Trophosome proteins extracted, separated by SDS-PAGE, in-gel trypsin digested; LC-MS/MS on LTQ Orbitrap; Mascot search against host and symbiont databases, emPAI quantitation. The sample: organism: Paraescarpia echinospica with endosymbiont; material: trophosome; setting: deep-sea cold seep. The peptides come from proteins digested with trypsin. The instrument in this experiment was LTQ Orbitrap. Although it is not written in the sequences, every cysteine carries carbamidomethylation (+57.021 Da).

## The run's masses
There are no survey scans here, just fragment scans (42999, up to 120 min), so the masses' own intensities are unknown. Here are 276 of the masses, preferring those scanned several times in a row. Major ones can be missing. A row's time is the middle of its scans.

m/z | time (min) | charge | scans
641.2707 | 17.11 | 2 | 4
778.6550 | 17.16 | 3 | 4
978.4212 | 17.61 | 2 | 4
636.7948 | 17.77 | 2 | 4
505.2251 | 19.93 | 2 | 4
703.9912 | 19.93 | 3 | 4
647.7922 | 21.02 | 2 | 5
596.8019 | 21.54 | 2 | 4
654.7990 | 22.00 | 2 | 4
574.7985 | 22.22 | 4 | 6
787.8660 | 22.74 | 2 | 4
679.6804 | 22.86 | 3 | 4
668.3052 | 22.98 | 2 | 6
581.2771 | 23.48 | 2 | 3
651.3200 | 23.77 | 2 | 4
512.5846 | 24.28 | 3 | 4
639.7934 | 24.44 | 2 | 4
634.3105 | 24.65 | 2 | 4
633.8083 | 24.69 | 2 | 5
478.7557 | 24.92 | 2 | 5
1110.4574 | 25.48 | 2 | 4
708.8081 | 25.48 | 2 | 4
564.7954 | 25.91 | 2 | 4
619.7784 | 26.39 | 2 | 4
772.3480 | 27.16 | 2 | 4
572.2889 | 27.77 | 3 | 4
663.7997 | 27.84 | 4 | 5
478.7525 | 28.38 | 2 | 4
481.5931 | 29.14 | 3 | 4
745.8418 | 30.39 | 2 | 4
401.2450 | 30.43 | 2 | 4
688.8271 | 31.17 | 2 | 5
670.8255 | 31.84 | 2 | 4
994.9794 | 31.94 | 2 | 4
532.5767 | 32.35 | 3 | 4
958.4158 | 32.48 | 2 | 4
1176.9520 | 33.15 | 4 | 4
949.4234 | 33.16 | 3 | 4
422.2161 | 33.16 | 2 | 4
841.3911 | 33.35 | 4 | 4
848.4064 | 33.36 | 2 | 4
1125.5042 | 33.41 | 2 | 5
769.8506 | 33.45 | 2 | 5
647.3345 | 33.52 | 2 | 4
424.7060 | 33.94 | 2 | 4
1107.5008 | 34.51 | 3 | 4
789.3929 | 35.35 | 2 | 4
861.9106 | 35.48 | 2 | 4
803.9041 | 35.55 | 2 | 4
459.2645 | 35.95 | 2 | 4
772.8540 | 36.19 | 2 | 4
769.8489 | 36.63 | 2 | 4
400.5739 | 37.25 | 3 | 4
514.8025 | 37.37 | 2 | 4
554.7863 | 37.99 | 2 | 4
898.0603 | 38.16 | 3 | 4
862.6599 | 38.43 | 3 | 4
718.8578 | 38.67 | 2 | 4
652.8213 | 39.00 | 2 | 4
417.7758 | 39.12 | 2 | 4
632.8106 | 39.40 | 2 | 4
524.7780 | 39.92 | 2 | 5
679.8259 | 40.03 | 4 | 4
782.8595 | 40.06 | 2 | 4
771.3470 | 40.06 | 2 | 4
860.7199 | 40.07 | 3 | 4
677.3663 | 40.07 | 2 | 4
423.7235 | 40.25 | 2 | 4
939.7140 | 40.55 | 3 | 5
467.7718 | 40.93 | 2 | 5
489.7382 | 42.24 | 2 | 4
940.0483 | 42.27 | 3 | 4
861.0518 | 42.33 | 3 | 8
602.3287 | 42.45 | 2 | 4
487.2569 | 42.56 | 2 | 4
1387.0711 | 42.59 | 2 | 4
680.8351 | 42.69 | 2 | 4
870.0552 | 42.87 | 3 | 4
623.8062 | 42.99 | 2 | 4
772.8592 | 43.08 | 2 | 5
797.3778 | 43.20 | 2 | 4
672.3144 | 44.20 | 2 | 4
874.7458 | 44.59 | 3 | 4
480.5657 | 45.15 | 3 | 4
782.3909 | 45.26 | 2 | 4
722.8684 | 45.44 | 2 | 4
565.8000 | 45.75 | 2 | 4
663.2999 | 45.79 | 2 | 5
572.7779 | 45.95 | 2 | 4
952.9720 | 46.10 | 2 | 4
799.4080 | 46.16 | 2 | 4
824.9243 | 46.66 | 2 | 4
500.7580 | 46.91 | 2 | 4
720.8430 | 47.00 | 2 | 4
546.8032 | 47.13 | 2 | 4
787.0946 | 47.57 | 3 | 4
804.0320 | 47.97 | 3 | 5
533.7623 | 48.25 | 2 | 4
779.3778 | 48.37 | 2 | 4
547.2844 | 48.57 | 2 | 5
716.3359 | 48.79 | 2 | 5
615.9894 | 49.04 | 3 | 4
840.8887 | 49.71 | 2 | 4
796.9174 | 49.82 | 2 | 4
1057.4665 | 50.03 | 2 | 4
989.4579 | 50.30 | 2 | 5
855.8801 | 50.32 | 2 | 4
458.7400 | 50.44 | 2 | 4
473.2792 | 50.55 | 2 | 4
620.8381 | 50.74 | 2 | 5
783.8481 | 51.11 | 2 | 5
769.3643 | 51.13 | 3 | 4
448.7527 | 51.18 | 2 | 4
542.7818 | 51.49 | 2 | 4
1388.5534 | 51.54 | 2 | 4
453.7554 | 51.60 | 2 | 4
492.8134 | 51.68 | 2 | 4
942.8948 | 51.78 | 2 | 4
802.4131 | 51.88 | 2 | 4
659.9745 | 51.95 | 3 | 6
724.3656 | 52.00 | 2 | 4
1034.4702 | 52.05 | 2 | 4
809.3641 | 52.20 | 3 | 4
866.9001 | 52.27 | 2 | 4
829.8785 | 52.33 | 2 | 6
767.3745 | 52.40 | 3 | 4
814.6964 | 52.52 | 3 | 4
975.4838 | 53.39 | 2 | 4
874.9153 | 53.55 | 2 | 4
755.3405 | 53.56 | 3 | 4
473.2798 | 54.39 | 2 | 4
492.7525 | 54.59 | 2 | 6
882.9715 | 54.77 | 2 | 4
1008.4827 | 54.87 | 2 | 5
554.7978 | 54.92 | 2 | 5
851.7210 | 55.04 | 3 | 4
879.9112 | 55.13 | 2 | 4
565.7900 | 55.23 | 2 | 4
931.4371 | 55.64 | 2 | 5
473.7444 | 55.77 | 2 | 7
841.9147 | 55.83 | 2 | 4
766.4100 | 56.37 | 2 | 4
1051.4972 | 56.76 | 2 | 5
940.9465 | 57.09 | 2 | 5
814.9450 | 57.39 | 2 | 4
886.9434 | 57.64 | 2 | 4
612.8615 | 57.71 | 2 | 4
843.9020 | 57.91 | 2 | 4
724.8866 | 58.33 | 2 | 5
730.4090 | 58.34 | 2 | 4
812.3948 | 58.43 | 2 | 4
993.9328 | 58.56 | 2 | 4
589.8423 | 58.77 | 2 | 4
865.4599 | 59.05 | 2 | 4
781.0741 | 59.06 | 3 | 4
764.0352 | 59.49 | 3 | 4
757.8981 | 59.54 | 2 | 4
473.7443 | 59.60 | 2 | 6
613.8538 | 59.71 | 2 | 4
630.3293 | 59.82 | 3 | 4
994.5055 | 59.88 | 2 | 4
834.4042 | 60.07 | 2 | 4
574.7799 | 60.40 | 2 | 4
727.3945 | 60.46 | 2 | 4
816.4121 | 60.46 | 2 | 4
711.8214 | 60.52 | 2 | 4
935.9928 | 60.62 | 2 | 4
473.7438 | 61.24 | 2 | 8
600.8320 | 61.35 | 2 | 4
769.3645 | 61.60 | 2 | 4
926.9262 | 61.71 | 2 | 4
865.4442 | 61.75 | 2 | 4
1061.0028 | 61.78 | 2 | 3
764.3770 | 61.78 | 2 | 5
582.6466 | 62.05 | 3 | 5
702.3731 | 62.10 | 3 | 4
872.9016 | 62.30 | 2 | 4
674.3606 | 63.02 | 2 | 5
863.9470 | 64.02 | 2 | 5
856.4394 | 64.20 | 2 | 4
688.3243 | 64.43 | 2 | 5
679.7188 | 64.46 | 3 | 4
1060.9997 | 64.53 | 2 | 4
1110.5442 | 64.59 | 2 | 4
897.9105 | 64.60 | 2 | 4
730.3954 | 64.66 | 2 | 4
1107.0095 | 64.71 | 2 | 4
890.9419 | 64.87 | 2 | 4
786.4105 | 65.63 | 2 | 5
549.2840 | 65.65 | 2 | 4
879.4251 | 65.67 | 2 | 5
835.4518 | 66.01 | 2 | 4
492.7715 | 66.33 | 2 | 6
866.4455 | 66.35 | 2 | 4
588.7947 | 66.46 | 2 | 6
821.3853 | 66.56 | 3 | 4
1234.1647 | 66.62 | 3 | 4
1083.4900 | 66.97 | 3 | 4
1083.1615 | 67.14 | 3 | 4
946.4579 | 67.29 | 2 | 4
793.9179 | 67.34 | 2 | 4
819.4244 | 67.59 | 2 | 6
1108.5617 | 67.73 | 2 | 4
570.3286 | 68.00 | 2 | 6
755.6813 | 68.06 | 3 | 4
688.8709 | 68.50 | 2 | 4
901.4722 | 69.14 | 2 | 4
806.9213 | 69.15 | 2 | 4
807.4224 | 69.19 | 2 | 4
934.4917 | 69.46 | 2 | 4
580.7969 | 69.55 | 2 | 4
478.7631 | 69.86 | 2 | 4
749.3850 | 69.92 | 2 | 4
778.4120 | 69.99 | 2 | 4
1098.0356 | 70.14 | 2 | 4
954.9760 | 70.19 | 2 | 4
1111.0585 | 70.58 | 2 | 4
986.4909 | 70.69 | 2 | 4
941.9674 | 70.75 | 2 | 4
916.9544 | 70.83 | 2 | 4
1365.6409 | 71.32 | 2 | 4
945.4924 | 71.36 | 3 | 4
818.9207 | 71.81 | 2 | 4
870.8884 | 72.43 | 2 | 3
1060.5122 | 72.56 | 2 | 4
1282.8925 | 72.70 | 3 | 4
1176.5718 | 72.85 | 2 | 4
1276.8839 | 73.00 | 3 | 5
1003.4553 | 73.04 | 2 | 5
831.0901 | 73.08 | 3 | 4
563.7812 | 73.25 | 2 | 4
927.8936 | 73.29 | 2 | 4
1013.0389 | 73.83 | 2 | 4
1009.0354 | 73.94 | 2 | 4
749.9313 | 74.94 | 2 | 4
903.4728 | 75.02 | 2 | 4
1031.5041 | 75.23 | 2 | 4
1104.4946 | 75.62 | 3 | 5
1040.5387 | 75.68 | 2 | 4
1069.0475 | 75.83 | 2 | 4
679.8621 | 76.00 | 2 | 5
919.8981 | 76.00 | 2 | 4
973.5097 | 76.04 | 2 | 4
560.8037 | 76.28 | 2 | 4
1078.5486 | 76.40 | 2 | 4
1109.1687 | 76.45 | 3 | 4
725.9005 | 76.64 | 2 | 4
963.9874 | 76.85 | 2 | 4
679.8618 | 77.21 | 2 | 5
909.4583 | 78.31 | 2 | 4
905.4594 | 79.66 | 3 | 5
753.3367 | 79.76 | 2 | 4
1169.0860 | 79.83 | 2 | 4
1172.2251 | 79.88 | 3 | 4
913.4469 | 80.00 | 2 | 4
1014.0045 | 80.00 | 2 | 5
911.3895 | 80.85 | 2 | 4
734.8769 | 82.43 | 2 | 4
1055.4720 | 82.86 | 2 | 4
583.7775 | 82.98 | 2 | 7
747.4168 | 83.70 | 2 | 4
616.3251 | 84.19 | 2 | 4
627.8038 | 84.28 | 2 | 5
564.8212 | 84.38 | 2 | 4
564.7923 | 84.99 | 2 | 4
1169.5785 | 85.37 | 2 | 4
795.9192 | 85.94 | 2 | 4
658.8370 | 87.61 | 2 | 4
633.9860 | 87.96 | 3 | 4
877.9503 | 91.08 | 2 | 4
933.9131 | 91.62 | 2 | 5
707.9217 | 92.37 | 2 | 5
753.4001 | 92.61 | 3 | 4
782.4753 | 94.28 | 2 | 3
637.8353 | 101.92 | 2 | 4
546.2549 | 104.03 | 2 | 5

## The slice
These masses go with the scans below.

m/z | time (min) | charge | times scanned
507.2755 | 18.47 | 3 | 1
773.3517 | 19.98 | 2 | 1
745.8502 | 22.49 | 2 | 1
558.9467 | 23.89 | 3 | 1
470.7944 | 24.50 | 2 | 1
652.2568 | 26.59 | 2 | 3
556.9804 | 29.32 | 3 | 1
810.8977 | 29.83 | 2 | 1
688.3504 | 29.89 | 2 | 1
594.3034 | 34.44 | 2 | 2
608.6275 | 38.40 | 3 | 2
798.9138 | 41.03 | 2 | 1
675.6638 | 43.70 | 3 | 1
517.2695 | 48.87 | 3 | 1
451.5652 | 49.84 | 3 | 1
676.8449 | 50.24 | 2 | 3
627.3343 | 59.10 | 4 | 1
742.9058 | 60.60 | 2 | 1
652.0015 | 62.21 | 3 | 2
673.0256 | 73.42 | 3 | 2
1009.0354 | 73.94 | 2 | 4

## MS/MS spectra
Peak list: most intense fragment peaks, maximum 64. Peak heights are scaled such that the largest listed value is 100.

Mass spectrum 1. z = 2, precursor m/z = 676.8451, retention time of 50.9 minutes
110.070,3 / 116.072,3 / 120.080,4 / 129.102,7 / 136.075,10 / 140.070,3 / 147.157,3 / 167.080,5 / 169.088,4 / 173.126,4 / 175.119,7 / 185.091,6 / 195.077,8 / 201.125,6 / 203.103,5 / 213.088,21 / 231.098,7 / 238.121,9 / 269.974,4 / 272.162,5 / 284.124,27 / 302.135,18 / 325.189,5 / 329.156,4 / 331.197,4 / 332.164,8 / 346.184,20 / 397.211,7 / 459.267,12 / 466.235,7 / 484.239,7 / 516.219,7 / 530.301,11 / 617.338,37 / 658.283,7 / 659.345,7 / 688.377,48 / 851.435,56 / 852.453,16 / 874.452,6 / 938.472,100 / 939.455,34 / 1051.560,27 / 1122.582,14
Putative IDs:
* ETALSYASAIGGGR | 0.99
Peak assignments: {"136.075": "Imm-Y", "175.119": "y1", "201.125": "int LS", "203.103": "a2", "213.088": "b2-H2O", "231.098": "b2", "272.162": "int ALS", "284.124": "b3-H2O", "302.135": "b3", "329.156": "y4-NH3", "346.184": "y4", "397.211": "b4-H2O", "459.267": "y5", "484.239": "b5-H2O", "530.301": "y6", "617.338": "y7", "688.377": "y8", "851.435": "y9", "938.472": "y10", "1051.560": "y11", "1122.582": "y12"}

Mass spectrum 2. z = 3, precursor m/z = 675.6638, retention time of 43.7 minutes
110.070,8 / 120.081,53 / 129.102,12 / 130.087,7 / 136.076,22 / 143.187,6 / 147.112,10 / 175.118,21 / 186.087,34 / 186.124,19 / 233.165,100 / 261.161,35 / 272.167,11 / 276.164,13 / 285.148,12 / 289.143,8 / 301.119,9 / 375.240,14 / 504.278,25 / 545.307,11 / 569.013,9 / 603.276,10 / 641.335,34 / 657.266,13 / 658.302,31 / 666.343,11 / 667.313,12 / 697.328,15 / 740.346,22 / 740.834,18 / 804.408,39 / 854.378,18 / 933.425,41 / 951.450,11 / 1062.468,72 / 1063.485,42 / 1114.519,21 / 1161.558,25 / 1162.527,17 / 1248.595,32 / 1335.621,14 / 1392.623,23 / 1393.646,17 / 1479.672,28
Putative IDs:
* FIANVSGSSVEEYHEVTR at M+1 | 0.99
Peak assignments: {"110.070": "Imm-H", "120.081": "Imm-F", "136.076": "Imm-Y", "175.118": "y1", "186.087": "int AN", "233.165": "a2", "261.161": "b2", "276.164": "y2", "375.240": "y3", "504.278": "y4", "545.307": "b5", "641.335": "y5", "740.346": "y13^2", "804.408": "y6", "933.425": "y7", "1062.468": "y8", "1161.558": "y9", "1248.595": "y10", "1335.621": "y11", "1392.623": "y12", "1479.672": "y13"}

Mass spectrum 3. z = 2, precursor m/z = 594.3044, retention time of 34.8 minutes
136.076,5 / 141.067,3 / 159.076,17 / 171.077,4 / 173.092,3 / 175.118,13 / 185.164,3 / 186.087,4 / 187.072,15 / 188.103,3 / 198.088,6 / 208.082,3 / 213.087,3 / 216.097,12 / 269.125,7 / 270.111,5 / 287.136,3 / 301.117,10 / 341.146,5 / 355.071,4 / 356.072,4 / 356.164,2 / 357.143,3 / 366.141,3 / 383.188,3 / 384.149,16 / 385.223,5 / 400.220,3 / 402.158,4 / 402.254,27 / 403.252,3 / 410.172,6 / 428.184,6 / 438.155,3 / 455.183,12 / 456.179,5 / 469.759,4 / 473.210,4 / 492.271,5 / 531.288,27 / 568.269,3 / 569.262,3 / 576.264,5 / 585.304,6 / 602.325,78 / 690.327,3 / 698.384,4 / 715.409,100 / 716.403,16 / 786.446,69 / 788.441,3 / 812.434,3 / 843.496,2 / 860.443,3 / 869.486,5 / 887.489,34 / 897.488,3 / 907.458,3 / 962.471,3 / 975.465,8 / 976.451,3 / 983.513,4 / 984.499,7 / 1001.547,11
Putative IDs:
* DANTALAEGGLR | 0.99
Peak assignments: {"159.076": "a2", "173.092": "int TA", "175.118": "y1", "186.087": "int AN", "187.072": "b2", "188.103": "int NT-CO", "198.088": "int NT-H2O", "216.097": "int NT", "269.125": "int ANT-H2O", "287.136": "int ANT", "301.117": "b3", "384.149": "b4-H2O", "385.223": "y4-NH3", "400.220": "int NTAL", "402.158": "b4", "455.183": "b5-H2O", "456.179": "b5-NH3", "492.271": "y10-H2O^2", "531.288": "y5", "568.269": "b6-H2O", "569.262": "b6-NH3", "585.304": "precursor-H2O^2", "602.325": "y6", "698.384": "y7-NH3", "715.409": "y7", "786.446": "y8", "869.486": "y9-H2O", "887.489": "y9", "983.513": "y10-H2O", "984.499": "y10-NH3", "1001.547": "y10"}

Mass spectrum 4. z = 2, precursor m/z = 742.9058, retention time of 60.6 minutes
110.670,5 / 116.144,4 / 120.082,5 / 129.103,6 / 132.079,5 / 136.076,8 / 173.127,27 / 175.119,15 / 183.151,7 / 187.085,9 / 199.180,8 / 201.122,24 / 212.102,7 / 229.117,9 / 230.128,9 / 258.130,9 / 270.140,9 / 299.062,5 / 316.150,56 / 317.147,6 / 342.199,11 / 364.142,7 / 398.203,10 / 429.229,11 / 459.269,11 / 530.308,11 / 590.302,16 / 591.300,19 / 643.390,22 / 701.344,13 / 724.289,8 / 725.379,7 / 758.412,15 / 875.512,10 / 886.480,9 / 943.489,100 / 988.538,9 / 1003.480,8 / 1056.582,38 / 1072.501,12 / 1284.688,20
Putative IDs:
* TVDLIGQDLAGQVR | 0.99
Peak assignments: {"173.127": "a2", "175.119": "y1", "201.122": "b2", "229.117": "int DL", "316.150": "b3", "429.229": "b4", "459.269": "y4", "530.308": "y5", "643.390": "y6", "758.412": "y7", "886.480": "y8", "943.489": "y9", "1056.582": "y10", "1284.688": "y12"}

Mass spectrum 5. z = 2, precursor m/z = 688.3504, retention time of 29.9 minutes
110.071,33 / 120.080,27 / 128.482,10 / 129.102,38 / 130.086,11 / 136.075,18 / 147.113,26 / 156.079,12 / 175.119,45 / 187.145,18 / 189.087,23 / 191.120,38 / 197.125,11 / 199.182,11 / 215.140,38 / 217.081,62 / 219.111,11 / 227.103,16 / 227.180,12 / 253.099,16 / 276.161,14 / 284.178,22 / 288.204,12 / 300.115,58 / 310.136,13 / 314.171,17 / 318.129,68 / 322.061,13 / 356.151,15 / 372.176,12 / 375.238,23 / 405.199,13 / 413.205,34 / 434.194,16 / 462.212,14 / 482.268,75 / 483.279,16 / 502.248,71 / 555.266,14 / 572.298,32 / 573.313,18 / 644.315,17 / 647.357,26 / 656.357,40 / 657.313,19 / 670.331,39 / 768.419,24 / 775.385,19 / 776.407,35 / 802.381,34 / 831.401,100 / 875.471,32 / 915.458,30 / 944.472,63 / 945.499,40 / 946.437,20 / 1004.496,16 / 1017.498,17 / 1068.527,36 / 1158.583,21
Putative IDs:
* SETLLGYEPTHK at M+1 | 0.99
Peak assignments: {"110.071": "Imm-H", "129.102": "y1-H2O", "130.086": "y1-NH3", "136.075": "Imm-Y", "147.113": "y1", "189.087": "a2", "217.081": "b2", "300.115": "b3-H2O", "318.129": "b3", "413.205": "b4-H2O", "482.268": "y4", "831.401": "y7", "944.472": "y8"}

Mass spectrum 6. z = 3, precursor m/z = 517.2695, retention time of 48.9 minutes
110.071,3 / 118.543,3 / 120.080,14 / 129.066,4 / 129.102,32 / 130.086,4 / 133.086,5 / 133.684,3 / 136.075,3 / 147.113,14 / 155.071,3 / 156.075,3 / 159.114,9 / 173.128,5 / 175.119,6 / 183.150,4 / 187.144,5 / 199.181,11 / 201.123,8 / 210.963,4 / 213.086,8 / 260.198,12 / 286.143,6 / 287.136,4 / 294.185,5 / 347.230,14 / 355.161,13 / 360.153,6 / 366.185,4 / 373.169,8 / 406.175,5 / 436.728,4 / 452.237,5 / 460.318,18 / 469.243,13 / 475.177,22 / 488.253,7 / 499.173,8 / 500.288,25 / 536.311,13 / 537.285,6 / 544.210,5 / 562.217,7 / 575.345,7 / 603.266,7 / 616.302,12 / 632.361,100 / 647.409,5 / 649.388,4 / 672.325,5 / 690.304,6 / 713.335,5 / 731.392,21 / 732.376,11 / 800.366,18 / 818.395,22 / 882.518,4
Putative IDs:
* GAKPDFDSVGDLSLK at M+1 | 0.99
Peak assignments: {"120.080": "b3-H2O^2", "129.066": "b2", "129.102": "y1-H2O", "130.086": "y1-NH3", "147.113": "y1", "260.198": "y2", "347.230": "y3", "460.318": "y4", "469.243": "b5", "488.253": "int KPDF", "562.217": "int PDFDS", "575.345": "y5", "616.302": "b6", "632.361": "y6", "713.335": "b7-H2O", "800.366": "b8-H2O"}

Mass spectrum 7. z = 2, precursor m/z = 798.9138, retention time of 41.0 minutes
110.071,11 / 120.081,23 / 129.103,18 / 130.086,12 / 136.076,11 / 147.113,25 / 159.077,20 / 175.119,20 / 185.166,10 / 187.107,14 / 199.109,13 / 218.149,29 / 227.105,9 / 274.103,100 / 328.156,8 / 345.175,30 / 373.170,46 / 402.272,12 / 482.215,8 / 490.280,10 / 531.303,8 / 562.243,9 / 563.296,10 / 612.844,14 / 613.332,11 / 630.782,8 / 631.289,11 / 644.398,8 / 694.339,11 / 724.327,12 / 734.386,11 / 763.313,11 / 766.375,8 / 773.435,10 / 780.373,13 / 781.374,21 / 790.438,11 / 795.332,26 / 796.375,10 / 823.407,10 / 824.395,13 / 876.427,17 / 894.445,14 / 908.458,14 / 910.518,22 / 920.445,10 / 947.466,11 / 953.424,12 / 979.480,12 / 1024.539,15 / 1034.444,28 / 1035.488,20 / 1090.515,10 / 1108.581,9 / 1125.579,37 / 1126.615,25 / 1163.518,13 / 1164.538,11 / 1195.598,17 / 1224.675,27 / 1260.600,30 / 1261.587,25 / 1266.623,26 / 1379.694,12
Putative IDs:
* SADVVTNHELEALAK | 0.99
Peak assignments: {"110.071": "Imm-H", "129.103": "y1-H2O", "130.086": "y1-NH3", "147.113": "y1", "159.077": "b2", "218.149": "y2", "274.103": "b3", "345.175": "a4", "373.170": "b4", "402.272": "y4", "563.296": "y10^2", "612.844": "y11^2", "644.398": "y6", "773.435": "y7", "824.395": "b8", "953.424": "b9", "1024.539": "y9", "1108.581": "y10-NH3", "1125.579": "y10", "1224.675": "y11", "1379.694": "b13"}

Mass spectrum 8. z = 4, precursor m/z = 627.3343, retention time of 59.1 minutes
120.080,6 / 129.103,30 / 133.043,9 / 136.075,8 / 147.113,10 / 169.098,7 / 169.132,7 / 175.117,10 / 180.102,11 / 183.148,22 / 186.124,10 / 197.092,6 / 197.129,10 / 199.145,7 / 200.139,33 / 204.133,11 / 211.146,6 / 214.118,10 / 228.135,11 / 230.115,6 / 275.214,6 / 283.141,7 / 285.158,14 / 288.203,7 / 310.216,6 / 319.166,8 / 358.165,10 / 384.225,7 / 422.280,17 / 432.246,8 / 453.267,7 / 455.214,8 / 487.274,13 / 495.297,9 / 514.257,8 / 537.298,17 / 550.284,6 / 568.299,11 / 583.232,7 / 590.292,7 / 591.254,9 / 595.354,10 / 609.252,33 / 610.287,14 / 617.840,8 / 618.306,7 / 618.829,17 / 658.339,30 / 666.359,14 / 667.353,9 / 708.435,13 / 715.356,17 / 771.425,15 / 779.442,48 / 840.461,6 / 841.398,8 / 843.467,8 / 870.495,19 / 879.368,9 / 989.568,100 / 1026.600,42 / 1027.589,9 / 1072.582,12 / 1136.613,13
Putative IDs:
* VNGKPVLACSTQ[Deamidated]LM[Oxidation]PILEDFKK at M+1 | 0.45
* VNGKPVLACSTQLM[Oxidation]PILEDFKK at M+2 | 0.45
Either deamidation, or the instrument picked a heavier isotope.
Peak assignments (first sequence): {"120.080": "Imm-F", "129.103": "y1-H2O", "133.043": "Imm-C(cam)", "147.113": "y1", "186.124": "a2", "197.092": "b2-NH3", "214.118": "b2", "422.280": "y3", "495.297": "y8^2", "537.298": "y4", "568.299": "int PILED", "595.354": "b6", "666.359": "y5", "708.435": "b7", "779.442": "y6", "989.568": "y8", "1136.613": "y9"}

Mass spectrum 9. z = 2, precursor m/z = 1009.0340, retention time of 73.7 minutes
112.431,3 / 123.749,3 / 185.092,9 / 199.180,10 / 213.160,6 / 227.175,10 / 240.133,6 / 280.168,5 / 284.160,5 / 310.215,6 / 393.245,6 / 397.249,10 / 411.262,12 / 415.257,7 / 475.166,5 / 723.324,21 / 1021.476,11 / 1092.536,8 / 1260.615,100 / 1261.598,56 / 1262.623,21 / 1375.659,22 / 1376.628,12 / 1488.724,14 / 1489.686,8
Putative IDs:
* ILTTVIDPAAGLQPYQCR at M+1 | 0.90
Peak assignments: {"199.180": "a2", "213.160": "int VI", "227.175": "b2", "240.133": "int PAA", "310.215": "b3-H2O", "411.262": "b4-H2O", "415.257": "int LTTV", "723.324": "y5", "1092.536": "y9", "1260.615": "y11", "1488.724": "y13"}

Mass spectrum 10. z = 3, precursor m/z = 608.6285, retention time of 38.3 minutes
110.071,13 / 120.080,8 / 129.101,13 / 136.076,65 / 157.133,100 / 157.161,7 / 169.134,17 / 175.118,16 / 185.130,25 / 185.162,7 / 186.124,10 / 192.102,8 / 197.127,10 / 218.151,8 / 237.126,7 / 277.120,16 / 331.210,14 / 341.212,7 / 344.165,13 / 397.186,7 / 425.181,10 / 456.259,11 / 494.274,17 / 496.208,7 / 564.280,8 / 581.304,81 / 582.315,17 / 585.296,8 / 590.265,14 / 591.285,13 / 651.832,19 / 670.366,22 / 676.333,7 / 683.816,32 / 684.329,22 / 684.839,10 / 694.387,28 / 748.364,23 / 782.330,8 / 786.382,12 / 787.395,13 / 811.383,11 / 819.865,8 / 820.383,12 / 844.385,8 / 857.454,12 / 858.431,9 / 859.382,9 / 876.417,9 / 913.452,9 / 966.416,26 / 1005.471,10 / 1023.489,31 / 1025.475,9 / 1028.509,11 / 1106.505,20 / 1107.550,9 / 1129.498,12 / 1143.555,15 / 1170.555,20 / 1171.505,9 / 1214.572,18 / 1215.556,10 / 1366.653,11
Putative IDs:
* AITEGHADGNYISYGVR at M+1 | 0.99
Peak assignments: {"110.071": "Imm-H", "136.076": "Imm-Y", "157.133": "a2", "175.118": "y1", "185.130": "b2", "331.210": "y3", "425.181": "int TEGH", "494.274": "y4", "564.280": "y5-NH3", "581.304": "y5", "591.285": "b6-H2O", "676.333": "y12^2", "694.387": "y6", "819.865": "y15^2", "857.454": "y7", "876.417": "y16^2", "966.416": "b10", "1028.509": "y9", "1129.498": "b11", "1143.555": "y10", "1214.572": "y11"}

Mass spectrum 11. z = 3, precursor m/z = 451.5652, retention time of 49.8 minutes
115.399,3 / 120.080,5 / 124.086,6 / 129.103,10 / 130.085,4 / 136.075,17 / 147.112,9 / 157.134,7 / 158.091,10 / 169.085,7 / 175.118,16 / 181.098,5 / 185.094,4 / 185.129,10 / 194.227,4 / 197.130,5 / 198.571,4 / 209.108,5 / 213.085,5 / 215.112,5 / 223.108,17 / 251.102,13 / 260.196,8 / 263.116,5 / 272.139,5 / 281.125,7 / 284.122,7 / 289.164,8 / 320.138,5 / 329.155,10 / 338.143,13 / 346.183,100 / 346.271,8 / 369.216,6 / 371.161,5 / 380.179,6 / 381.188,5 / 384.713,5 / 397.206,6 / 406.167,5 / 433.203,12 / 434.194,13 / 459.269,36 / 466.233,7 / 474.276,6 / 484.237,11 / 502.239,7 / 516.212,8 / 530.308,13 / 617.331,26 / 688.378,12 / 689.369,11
The same neutral mass as scan 1, at another charge. Recurring here: that scan's y1, y4, y5, y6, y7 and y8.
Putative IDs:
* ETALSYASAIGGGR | 0.99
Peak assignments: {"136.075": "Imm-Y", "157.134": "int AL-CO", "158.091": "y1-NH3", "175.118": "y1", "185.129": "int AL", "213.085": "b2-H2O", "215.112": "y2-NH3", "223.108": "int SY-CO", "251.102": "int SY", "272.139": "y3-NH3", "284.122": "b3-H2O", "289.164": "y3", "329.155": "y4-NH3", "346.183": "y4", "397.206": "b4-H2O", "459.269": "y5", "484.237": "b5-H2O", "530.308": "y6", "617.331": "y7", "688.378": "y8"}

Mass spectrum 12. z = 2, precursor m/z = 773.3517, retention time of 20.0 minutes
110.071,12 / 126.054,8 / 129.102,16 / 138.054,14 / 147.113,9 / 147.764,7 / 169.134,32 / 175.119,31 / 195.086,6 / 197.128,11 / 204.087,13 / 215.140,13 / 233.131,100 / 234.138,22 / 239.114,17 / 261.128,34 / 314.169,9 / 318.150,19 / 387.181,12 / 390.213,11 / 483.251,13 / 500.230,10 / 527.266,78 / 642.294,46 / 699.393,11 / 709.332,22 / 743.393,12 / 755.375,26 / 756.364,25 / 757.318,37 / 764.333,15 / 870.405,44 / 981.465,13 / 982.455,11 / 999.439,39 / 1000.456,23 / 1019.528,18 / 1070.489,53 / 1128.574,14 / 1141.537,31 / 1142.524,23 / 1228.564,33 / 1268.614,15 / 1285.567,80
Putative IDs:
* M[Oxidation]IGSAAEIDDHTNR | 0.99
Peak assignments: {"110.071": "Imm-H", "175.119": "y1", "197.128": "b2-CH4SO", "233.131": "a2", "239.114": "int HT", "261.128": "b2", "314.169": "int AEI", "318.150": "b3", "390.213": "y3", "500.230": "y8^2", "527.266": "y4", "642.294": "y5", "757.318": "y6", "764.333": "precursor-H2O^2", "870.405": "y7", "999.439": "y8", "1070.489": "y9", "1141.537": "y10", "1228.564": "y11", "1285.567": "y12"}

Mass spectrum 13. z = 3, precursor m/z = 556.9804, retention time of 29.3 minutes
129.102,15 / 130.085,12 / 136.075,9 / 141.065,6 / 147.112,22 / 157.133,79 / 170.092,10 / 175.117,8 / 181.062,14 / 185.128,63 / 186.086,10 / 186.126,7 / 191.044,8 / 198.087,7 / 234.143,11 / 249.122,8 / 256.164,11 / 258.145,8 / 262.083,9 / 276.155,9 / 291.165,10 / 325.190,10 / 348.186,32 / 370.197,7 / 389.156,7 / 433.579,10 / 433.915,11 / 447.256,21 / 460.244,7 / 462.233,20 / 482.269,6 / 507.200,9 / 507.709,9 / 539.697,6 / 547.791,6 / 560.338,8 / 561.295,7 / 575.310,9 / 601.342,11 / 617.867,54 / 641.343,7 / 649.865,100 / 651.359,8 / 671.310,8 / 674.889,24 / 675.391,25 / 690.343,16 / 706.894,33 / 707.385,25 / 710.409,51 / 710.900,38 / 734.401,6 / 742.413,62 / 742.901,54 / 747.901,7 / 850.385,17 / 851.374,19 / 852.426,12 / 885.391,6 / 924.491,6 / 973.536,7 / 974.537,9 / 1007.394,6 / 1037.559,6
Putative IDs:
* ALANPARPM[Oxidation]VAIVGGSK at M+1 | 0.98
Peak assignments: {"129.102": "y1-H2O", "130.085": "y1-NH3", "147.112": "y1", "157.133": "a2", "185.128": "b2", "186.086": "int AN", "234.143": "y2", "256.164": "b3", "291.165": "y3", "348.186": "y4", "447.256": "y5", "560.338": "y6", "601.342": "y12^2", "617.867": "y13-CH4SO^2", "641.343": "y13-NH3^2", "649.865": "y13^2", "674.889": "y14-CH4SO^2", "675.391": "y14-CH4SO^2+i", "706.894": "y14^2", "710.409": "y15-CH4SO^2", "742.413": "y15^2", "974.537": "y10", "1037.559": "b10"}

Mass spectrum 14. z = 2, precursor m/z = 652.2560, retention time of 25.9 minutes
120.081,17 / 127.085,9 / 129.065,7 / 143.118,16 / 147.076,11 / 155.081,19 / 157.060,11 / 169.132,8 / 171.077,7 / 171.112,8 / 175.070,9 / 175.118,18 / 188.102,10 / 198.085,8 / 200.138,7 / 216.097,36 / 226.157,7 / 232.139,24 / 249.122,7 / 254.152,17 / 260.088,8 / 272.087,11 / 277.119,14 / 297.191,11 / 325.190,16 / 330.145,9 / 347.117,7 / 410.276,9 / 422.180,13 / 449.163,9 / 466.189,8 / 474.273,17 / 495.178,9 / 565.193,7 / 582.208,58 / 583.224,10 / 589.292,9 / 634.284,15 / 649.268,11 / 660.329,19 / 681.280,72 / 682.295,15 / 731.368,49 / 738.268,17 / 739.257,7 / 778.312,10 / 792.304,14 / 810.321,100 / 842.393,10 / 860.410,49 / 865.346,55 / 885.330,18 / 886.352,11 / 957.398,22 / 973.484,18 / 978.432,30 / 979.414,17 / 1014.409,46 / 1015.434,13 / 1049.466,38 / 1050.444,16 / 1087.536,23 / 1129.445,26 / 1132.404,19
Putative IDs:
* GISCFNECCR at M+1 | 0.70
* another sequence or form | 0.30
Peak assignments: {"120.081": "Imm-F", "143.118": "a2", "171.112": "b2", "175.118": "y1", "495.178": "y3", "738.268": "y5", "885.330": "y6", "1132.404": "y8"}

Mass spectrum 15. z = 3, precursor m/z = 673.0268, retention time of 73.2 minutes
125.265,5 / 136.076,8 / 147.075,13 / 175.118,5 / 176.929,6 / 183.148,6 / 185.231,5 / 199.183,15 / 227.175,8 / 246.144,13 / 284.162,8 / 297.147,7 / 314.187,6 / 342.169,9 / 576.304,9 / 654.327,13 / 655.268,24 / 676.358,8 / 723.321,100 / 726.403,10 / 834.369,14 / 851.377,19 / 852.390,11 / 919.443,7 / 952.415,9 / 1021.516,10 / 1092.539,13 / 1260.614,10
Putative IDs:
* ILTTVIDPAAGLQPYQCR at M+1 | 0.90
Peak assignments: {"136.076": "Imm-Y", "175.118": "y1", "199.183": "a2", "227.175": "b2", "723.321": "y5", "834.369": "y6-NH3", "851.377": "y6", "1092.539": "y9", "1260.614": "y11"}

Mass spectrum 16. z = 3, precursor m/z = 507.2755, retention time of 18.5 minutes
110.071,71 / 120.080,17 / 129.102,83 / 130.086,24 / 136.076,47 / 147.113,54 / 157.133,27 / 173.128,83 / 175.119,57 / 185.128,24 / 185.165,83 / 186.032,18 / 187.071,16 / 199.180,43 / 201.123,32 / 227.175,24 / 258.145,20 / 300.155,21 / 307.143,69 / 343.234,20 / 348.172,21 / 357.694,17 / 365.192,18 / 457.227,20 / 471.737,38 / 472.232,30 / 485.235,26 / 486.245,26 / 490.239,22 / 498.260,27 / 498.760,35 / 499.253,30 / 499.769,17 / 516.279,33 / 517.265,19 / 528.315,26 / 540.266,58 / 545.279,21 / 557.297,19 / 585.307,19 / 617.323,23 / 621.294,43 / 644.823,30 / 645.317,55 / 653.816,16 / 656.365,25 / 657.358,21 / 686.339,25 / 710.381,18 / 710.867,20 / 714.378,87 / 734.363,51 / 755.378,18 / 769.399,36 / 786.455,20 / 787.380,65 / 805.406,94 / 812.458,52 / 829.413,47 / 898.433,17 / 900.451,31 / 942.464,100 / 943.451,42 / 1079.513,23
Putative IDs:
* VIQVHHALDETTR at M+1 | 0.99
Peak assignments: {"110.071": "Imm-H", "175.119": "y1", "185.165": "a2", "300.155": "int ALD", "365.192": "int QVH", "471.737": "y8^2", "498.760": "b9-NH3^2", "540.266": "y9^2", "621.294": "y5", "644.823": "y11-H2O^2", "645.317": "y11-NH3^2", "653.816": "y11^2", "710.381": "y12^2", "734.363": "y6", "787.380": "y7-H2O", "805.406": "y7", "942.464": "y8", "1079.513": "y9"}

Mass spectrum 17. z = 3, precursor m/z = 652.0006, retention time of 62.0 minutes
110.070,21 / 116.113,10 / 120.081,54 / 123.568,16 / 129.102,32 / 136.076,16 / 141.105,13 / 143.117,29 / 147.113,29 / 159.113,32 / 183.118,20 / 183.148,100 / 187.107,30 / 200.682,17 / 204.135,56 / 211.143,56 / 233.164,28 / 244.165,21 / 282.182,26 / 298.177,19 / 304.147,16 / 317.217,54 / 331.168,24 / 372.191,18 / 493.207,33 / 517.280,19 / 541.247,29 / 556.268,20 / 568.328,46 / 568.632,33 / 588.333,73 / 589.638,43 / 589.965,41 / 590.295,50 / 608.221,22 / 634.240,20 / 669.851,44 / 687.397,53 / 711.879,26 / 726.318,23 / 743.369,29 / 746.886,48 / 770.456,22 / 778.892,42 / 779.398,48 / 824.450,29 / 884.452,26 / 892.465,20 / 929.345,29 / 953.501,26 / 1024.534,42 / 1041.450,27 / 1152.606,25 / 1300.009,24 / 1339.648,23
Putative IDs:
* VSPLAM[Oxidation]WQAEHVAAELGK at M+1 | 0.99
Peak assignments: {"110.070": "Imm-H", "129.102": "y1-H2O", "147.113": "y1", "159.113": "y3^2", "187.107": "b2", "204.135": "y2", "282.182": "int PLA", "298.177": "int SPL", "317.217": "y3", "588.333": "y6", "669.851": "y12^2", "687.397": "y7", "743.369": "y13^2", "778.892": "y14^2", "779.398": "y14^2+i", "824.450": "y8", "953.501": "y9", "1024.534": "y10", "1152.606": "y11"}

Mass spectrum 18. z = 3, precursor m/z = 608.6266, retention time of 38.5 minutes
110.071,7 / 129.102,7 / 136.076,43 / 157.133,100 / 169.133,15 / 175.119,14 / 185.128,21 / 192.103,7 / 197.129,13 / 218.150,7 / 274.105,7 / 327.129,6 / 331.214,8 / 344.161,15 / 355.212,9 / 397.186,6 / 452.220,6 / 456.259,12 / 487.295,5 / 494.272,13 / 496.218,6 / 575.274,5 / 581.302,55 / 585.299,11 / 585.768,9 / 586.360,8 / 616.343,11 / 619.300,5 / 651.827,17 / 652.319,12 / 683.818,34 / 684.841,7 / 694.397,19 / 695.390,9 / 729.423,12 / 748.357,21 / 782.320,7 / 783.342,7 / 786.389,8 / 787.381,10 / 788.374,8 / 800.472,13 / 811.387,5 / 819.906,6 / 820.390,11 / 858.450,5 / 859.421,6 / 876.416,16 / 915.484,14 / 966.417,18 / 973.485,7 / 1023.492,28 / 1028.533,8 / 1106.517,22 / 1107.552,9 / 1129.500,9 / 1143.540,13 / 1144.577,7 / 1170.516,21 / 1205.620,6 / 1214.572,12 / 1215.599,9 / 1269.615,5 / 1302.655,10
Putative IDs:
* AITEGHADGNYISYGVR at M+1 | 0.99
Peak assignments: {"110.071": "Imm-H", "136.076": "Imm-Y", "157.133": "a2", "175.119": "y1", "185.128": "b2", "331.214": "y3", "494.272": "y4", "581.302": "y5", "694.397": "y6", "876.416": "y16^2", "966.417": "b10", "1028.533": "y9", "1129.500": "b11", "1143.540": "y10", "1214.572": "y11"}

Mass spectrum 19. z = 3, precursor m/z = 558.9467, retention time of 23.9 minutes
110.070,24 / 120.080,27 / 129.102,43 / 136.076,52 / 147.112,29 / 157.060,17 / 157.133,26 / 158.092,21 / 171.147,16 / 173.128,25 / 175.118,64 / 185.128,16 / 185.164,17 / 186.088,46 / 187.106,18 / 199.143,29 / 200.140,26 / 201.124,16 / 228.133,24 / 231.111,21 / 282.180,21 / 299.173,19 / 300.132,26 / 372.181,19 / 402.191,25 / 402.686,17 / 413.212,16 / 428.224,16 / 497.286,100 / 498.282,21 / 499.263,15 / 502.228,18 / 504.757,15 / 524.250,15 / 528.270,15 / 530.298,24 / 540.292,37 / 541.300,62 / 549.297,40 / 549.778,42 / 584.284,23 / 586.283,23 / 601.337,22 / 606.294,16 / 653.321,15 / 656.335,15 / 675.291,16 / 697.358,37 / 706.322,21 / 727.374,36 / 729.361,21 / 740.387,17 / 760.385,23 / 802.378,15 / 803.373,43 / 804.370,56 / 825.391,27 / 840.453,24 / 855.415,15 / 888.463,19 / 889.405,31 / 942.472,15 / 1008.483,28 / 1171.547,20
Putative IDs:
* ALNAFTNSSTNSYKR at M+1 | 0.40
* another sequence or form | 0.60
Peak assignments: {"120.080": "Imm-F", "136.076": "Imm-Y", "157.133": "a2", "158.092": "y1-NH3", "175.118": "y1", "185.128": "b2", "299.173": "b3", "428.224": "y7^2", "499.263": "b5-H2O", "802.378": "b8-NH3", "855.415": "y7", "889.405": "b9-NH3", "942.472": "y8"}

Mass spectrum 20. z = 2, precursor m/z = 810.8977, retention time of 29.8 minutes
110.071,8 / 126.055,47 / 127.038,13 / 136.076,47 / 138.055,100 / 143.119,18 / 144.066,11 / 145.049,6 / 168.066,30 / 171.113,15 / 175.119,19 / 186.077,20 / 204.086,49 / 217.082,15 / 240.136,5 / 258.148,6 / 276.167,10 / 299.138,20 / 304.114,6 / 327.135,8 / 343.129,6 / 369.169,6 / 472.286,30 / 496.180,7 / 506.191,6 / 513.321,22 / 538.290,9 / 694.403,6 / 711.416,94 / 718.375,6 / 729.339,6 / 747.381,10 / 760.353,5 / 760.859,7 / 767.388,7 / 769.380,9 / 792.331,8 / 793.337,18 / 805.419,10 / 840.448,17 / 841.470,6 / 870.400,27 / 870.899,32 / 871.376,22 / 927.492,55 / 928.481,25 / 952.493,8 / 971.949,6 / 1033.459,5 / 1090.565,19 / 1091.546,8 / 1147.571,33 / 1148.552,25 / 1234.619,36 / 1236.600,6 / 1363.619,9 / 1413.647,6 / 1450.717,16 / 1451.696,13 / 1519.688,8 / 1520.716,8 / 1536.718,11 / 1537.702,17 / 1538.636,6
Putative IDs:
* AVSESGYSEPTPIQR | 0.99
Peak assignments: {"136.076": "Imm-Y", "143.119": "a2", "171.113": "b2", "175.119": "y1", "240.136": "b3-H2O", "258.148": "b3", "304.114": "int SES", "513.321": "y4", "711.416": "y6", "840.448": "y7", "927.492": "y8", "1090.565": "y9", "1147.571": "y10", "1234.619": "y11"}

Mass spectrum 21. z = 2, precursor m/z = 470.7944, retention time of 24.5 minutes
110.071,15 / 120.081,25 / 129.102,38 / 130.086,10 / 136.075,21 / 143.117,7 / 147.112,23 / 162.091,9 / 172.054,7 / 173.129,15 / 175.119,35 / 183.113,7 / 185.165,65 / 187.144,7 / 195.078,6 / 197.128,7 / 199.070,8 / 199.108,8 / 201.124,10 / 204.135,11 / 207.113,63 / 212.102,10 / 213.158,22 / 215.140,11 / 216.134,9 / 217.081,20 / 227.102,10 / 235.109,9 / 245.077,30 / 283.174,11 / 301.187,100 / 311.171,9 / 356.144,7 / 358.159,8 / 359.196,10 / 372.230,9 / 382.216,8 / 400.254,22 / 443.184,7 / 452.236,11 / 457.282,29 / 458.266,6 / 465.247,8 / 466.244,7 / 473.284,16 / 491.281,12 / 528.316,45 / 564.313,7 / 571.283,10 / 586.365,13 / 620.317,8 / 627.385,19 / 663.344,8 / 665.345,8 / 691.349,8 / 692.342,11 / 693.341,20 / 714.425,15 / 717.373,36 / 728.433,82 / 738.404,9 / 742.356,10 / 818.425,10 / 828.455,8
Putative IDs:
* VITVAGPGVK | 0.99
Peak assignments: {"129.102": "y1-H2O", "130.086": "y1-NH3", "147.112": "y1", "185.165": "a2", "212.102": "int GPG", "213.158": "b2", "311.171": "int GPGV", "400.254": "y4", "457.282": "y5", "528.316": "y6", "627.385": "y7", "728.433": "y8"}

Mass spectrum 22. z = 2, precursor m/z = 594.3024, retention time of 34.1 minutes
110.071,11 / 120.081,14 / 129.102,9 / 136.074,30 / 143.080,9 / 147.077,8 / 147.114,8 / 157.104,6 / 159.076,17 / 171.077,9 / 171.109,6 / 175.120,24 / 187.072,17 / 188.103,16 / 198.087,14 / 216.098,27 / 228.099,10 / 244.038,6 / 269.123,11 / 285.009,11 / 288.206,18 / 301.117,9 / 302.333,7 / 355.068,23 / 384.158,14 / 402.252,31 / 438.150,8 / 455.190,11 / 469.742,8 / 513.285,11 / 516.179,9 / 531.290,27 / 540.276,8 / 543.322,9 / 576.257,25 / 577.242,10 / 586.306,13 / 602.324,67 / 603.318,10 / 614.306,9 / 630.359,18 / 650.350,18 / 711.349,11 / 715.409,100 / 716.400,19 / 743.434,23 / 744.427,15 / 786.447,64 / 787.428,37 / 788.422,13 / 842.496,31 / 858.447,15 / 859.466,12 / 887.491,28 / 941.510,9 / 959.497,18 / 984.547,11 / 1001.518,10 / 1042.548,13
The same precursor as scan 3. Shared peaks include that scan's b2, b3, y1, y5, y6, y7, y8 and y9.
Putative IDs:
* DANTALAEGGLR | 0.99
Peak assignments: {"159.076": "a2", "175.120": "y1", "187.072": "b2", "188.103": "int NT-CO", "198.087": "int NT-H2O", "216.098": "int NT", "288.206": "y2", "301.117": "b3", "384.158": "b4-H2O", "402.252": "y4", "455.190": "b5-H2O", "513.285": "y5-H2O", "531.290": "y5", "602.324": "y6", "715.409": "y7", "786.447": "y8", "887.491": "y9", "1001.518": "y10"}

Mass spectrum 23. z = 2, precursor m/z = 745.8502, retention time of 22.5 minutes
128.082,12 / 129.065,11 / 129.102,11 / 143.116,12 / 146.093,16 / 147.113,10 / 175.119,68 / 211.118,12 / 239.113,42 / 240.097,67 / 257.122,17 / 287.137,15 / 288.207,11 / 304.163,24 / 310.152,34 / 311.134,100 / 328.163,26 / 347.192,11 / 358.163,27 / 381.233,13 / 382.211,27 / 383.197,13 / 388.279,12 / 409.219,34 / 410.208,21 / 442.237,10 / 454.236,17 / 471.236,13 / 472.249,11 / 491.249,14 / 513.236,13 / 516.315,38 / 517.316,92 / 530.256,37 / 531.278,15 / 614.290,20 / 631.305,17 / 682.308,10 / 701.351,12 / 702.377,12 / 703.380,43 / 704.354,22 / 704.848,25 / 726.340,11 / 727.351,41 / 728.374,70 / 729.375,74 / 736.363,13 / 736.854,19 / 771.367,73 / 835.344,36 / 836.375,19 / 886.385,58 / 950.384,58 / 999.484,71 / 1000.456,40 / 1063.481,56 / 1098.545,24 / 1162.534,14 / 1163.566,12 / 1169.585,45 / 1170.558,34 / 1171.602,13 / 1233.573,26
Putative IDs:
* QQAVIDGM[Oxidation]TPEER at M+1 | 0.99
Peak assignments: {"175.119": "y1", "239.113": "b2-H2O", "240.097": "b2-NH3", "257.122": "b2", "287.137": "y2-NH3", "304.163": "y2", "310.152": "b3-H2O", "311.134": "b3-NH3", "328.163": "b3", "409.219": "b4-H2O", "410.208": "b4-NH3", "513.236": "y4-NH3", "530.256": "y4", "614.290": "y5-NH3", "631.305": "y5", "771.367": "y7-CH4SO", "886.385": "y8-CH4SO", "950.384": "y8", "1063.481": "y9", "1098.545": "y10-CH4SO", "1162.534": "y10", "1169.585": "y11-CH4SO", "1233.573": "y11"}

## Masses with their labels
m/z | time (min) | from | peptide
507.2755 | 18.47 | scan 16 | VIQVHHALDETTR at M+1
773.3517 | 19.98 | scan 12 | M[Oxidation]IGSAAEIDDHTNR
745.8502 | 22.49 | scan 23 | QQAVIDGM[Oxidation]TPEER at M+1
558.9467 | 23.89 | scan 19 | ALNAFTNSSTNSYKR at M+1 (only a guess)
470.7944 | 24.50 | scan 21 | VITVAGPGVK
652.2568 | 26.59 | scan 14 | GISCFNECCR at M+1 (uncertain)
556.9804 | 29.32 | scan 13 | ALANPARPM[Oxidation]VAIVGGSK at M+1
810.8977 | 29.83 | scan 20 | AVSESGYSEPTPIQR
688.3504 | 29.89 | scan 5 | SETLLGYEPTHK at M+1
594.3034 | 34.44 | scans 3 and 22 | DANTALAEGGLR
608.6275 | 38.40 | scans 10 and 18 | AITEGHADGNYISYGVR at M+1
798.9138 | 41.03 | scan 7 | SADVVTNHELEALAK
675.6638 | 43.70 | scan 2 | FIANVSGSSVEEYHEVTR at M+1
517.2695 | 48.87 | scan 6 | GAKPDFDSVGDLSLK at M+1
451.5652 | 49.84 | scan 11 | ETALSYASAIGGGR
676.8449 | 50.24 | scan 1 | ETALSYASAIGGGR
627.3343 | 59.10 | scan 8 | VNGKPVLACSTQ[Deamidated]LM[Oxidation]PILEDFKK at M+1 (uncertain)
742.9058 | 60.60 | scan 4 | TVDLIGQDLAGQVR
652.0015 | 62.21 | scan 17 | VSPLAM[Oxidation]WQAEHVAAELGK at M+1
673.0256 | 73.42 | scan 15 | ILTTVIDPAAGLQPYQCR at M+1
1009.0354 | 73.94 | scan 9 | ILTTVIDPAAGLQPYQCR at M+1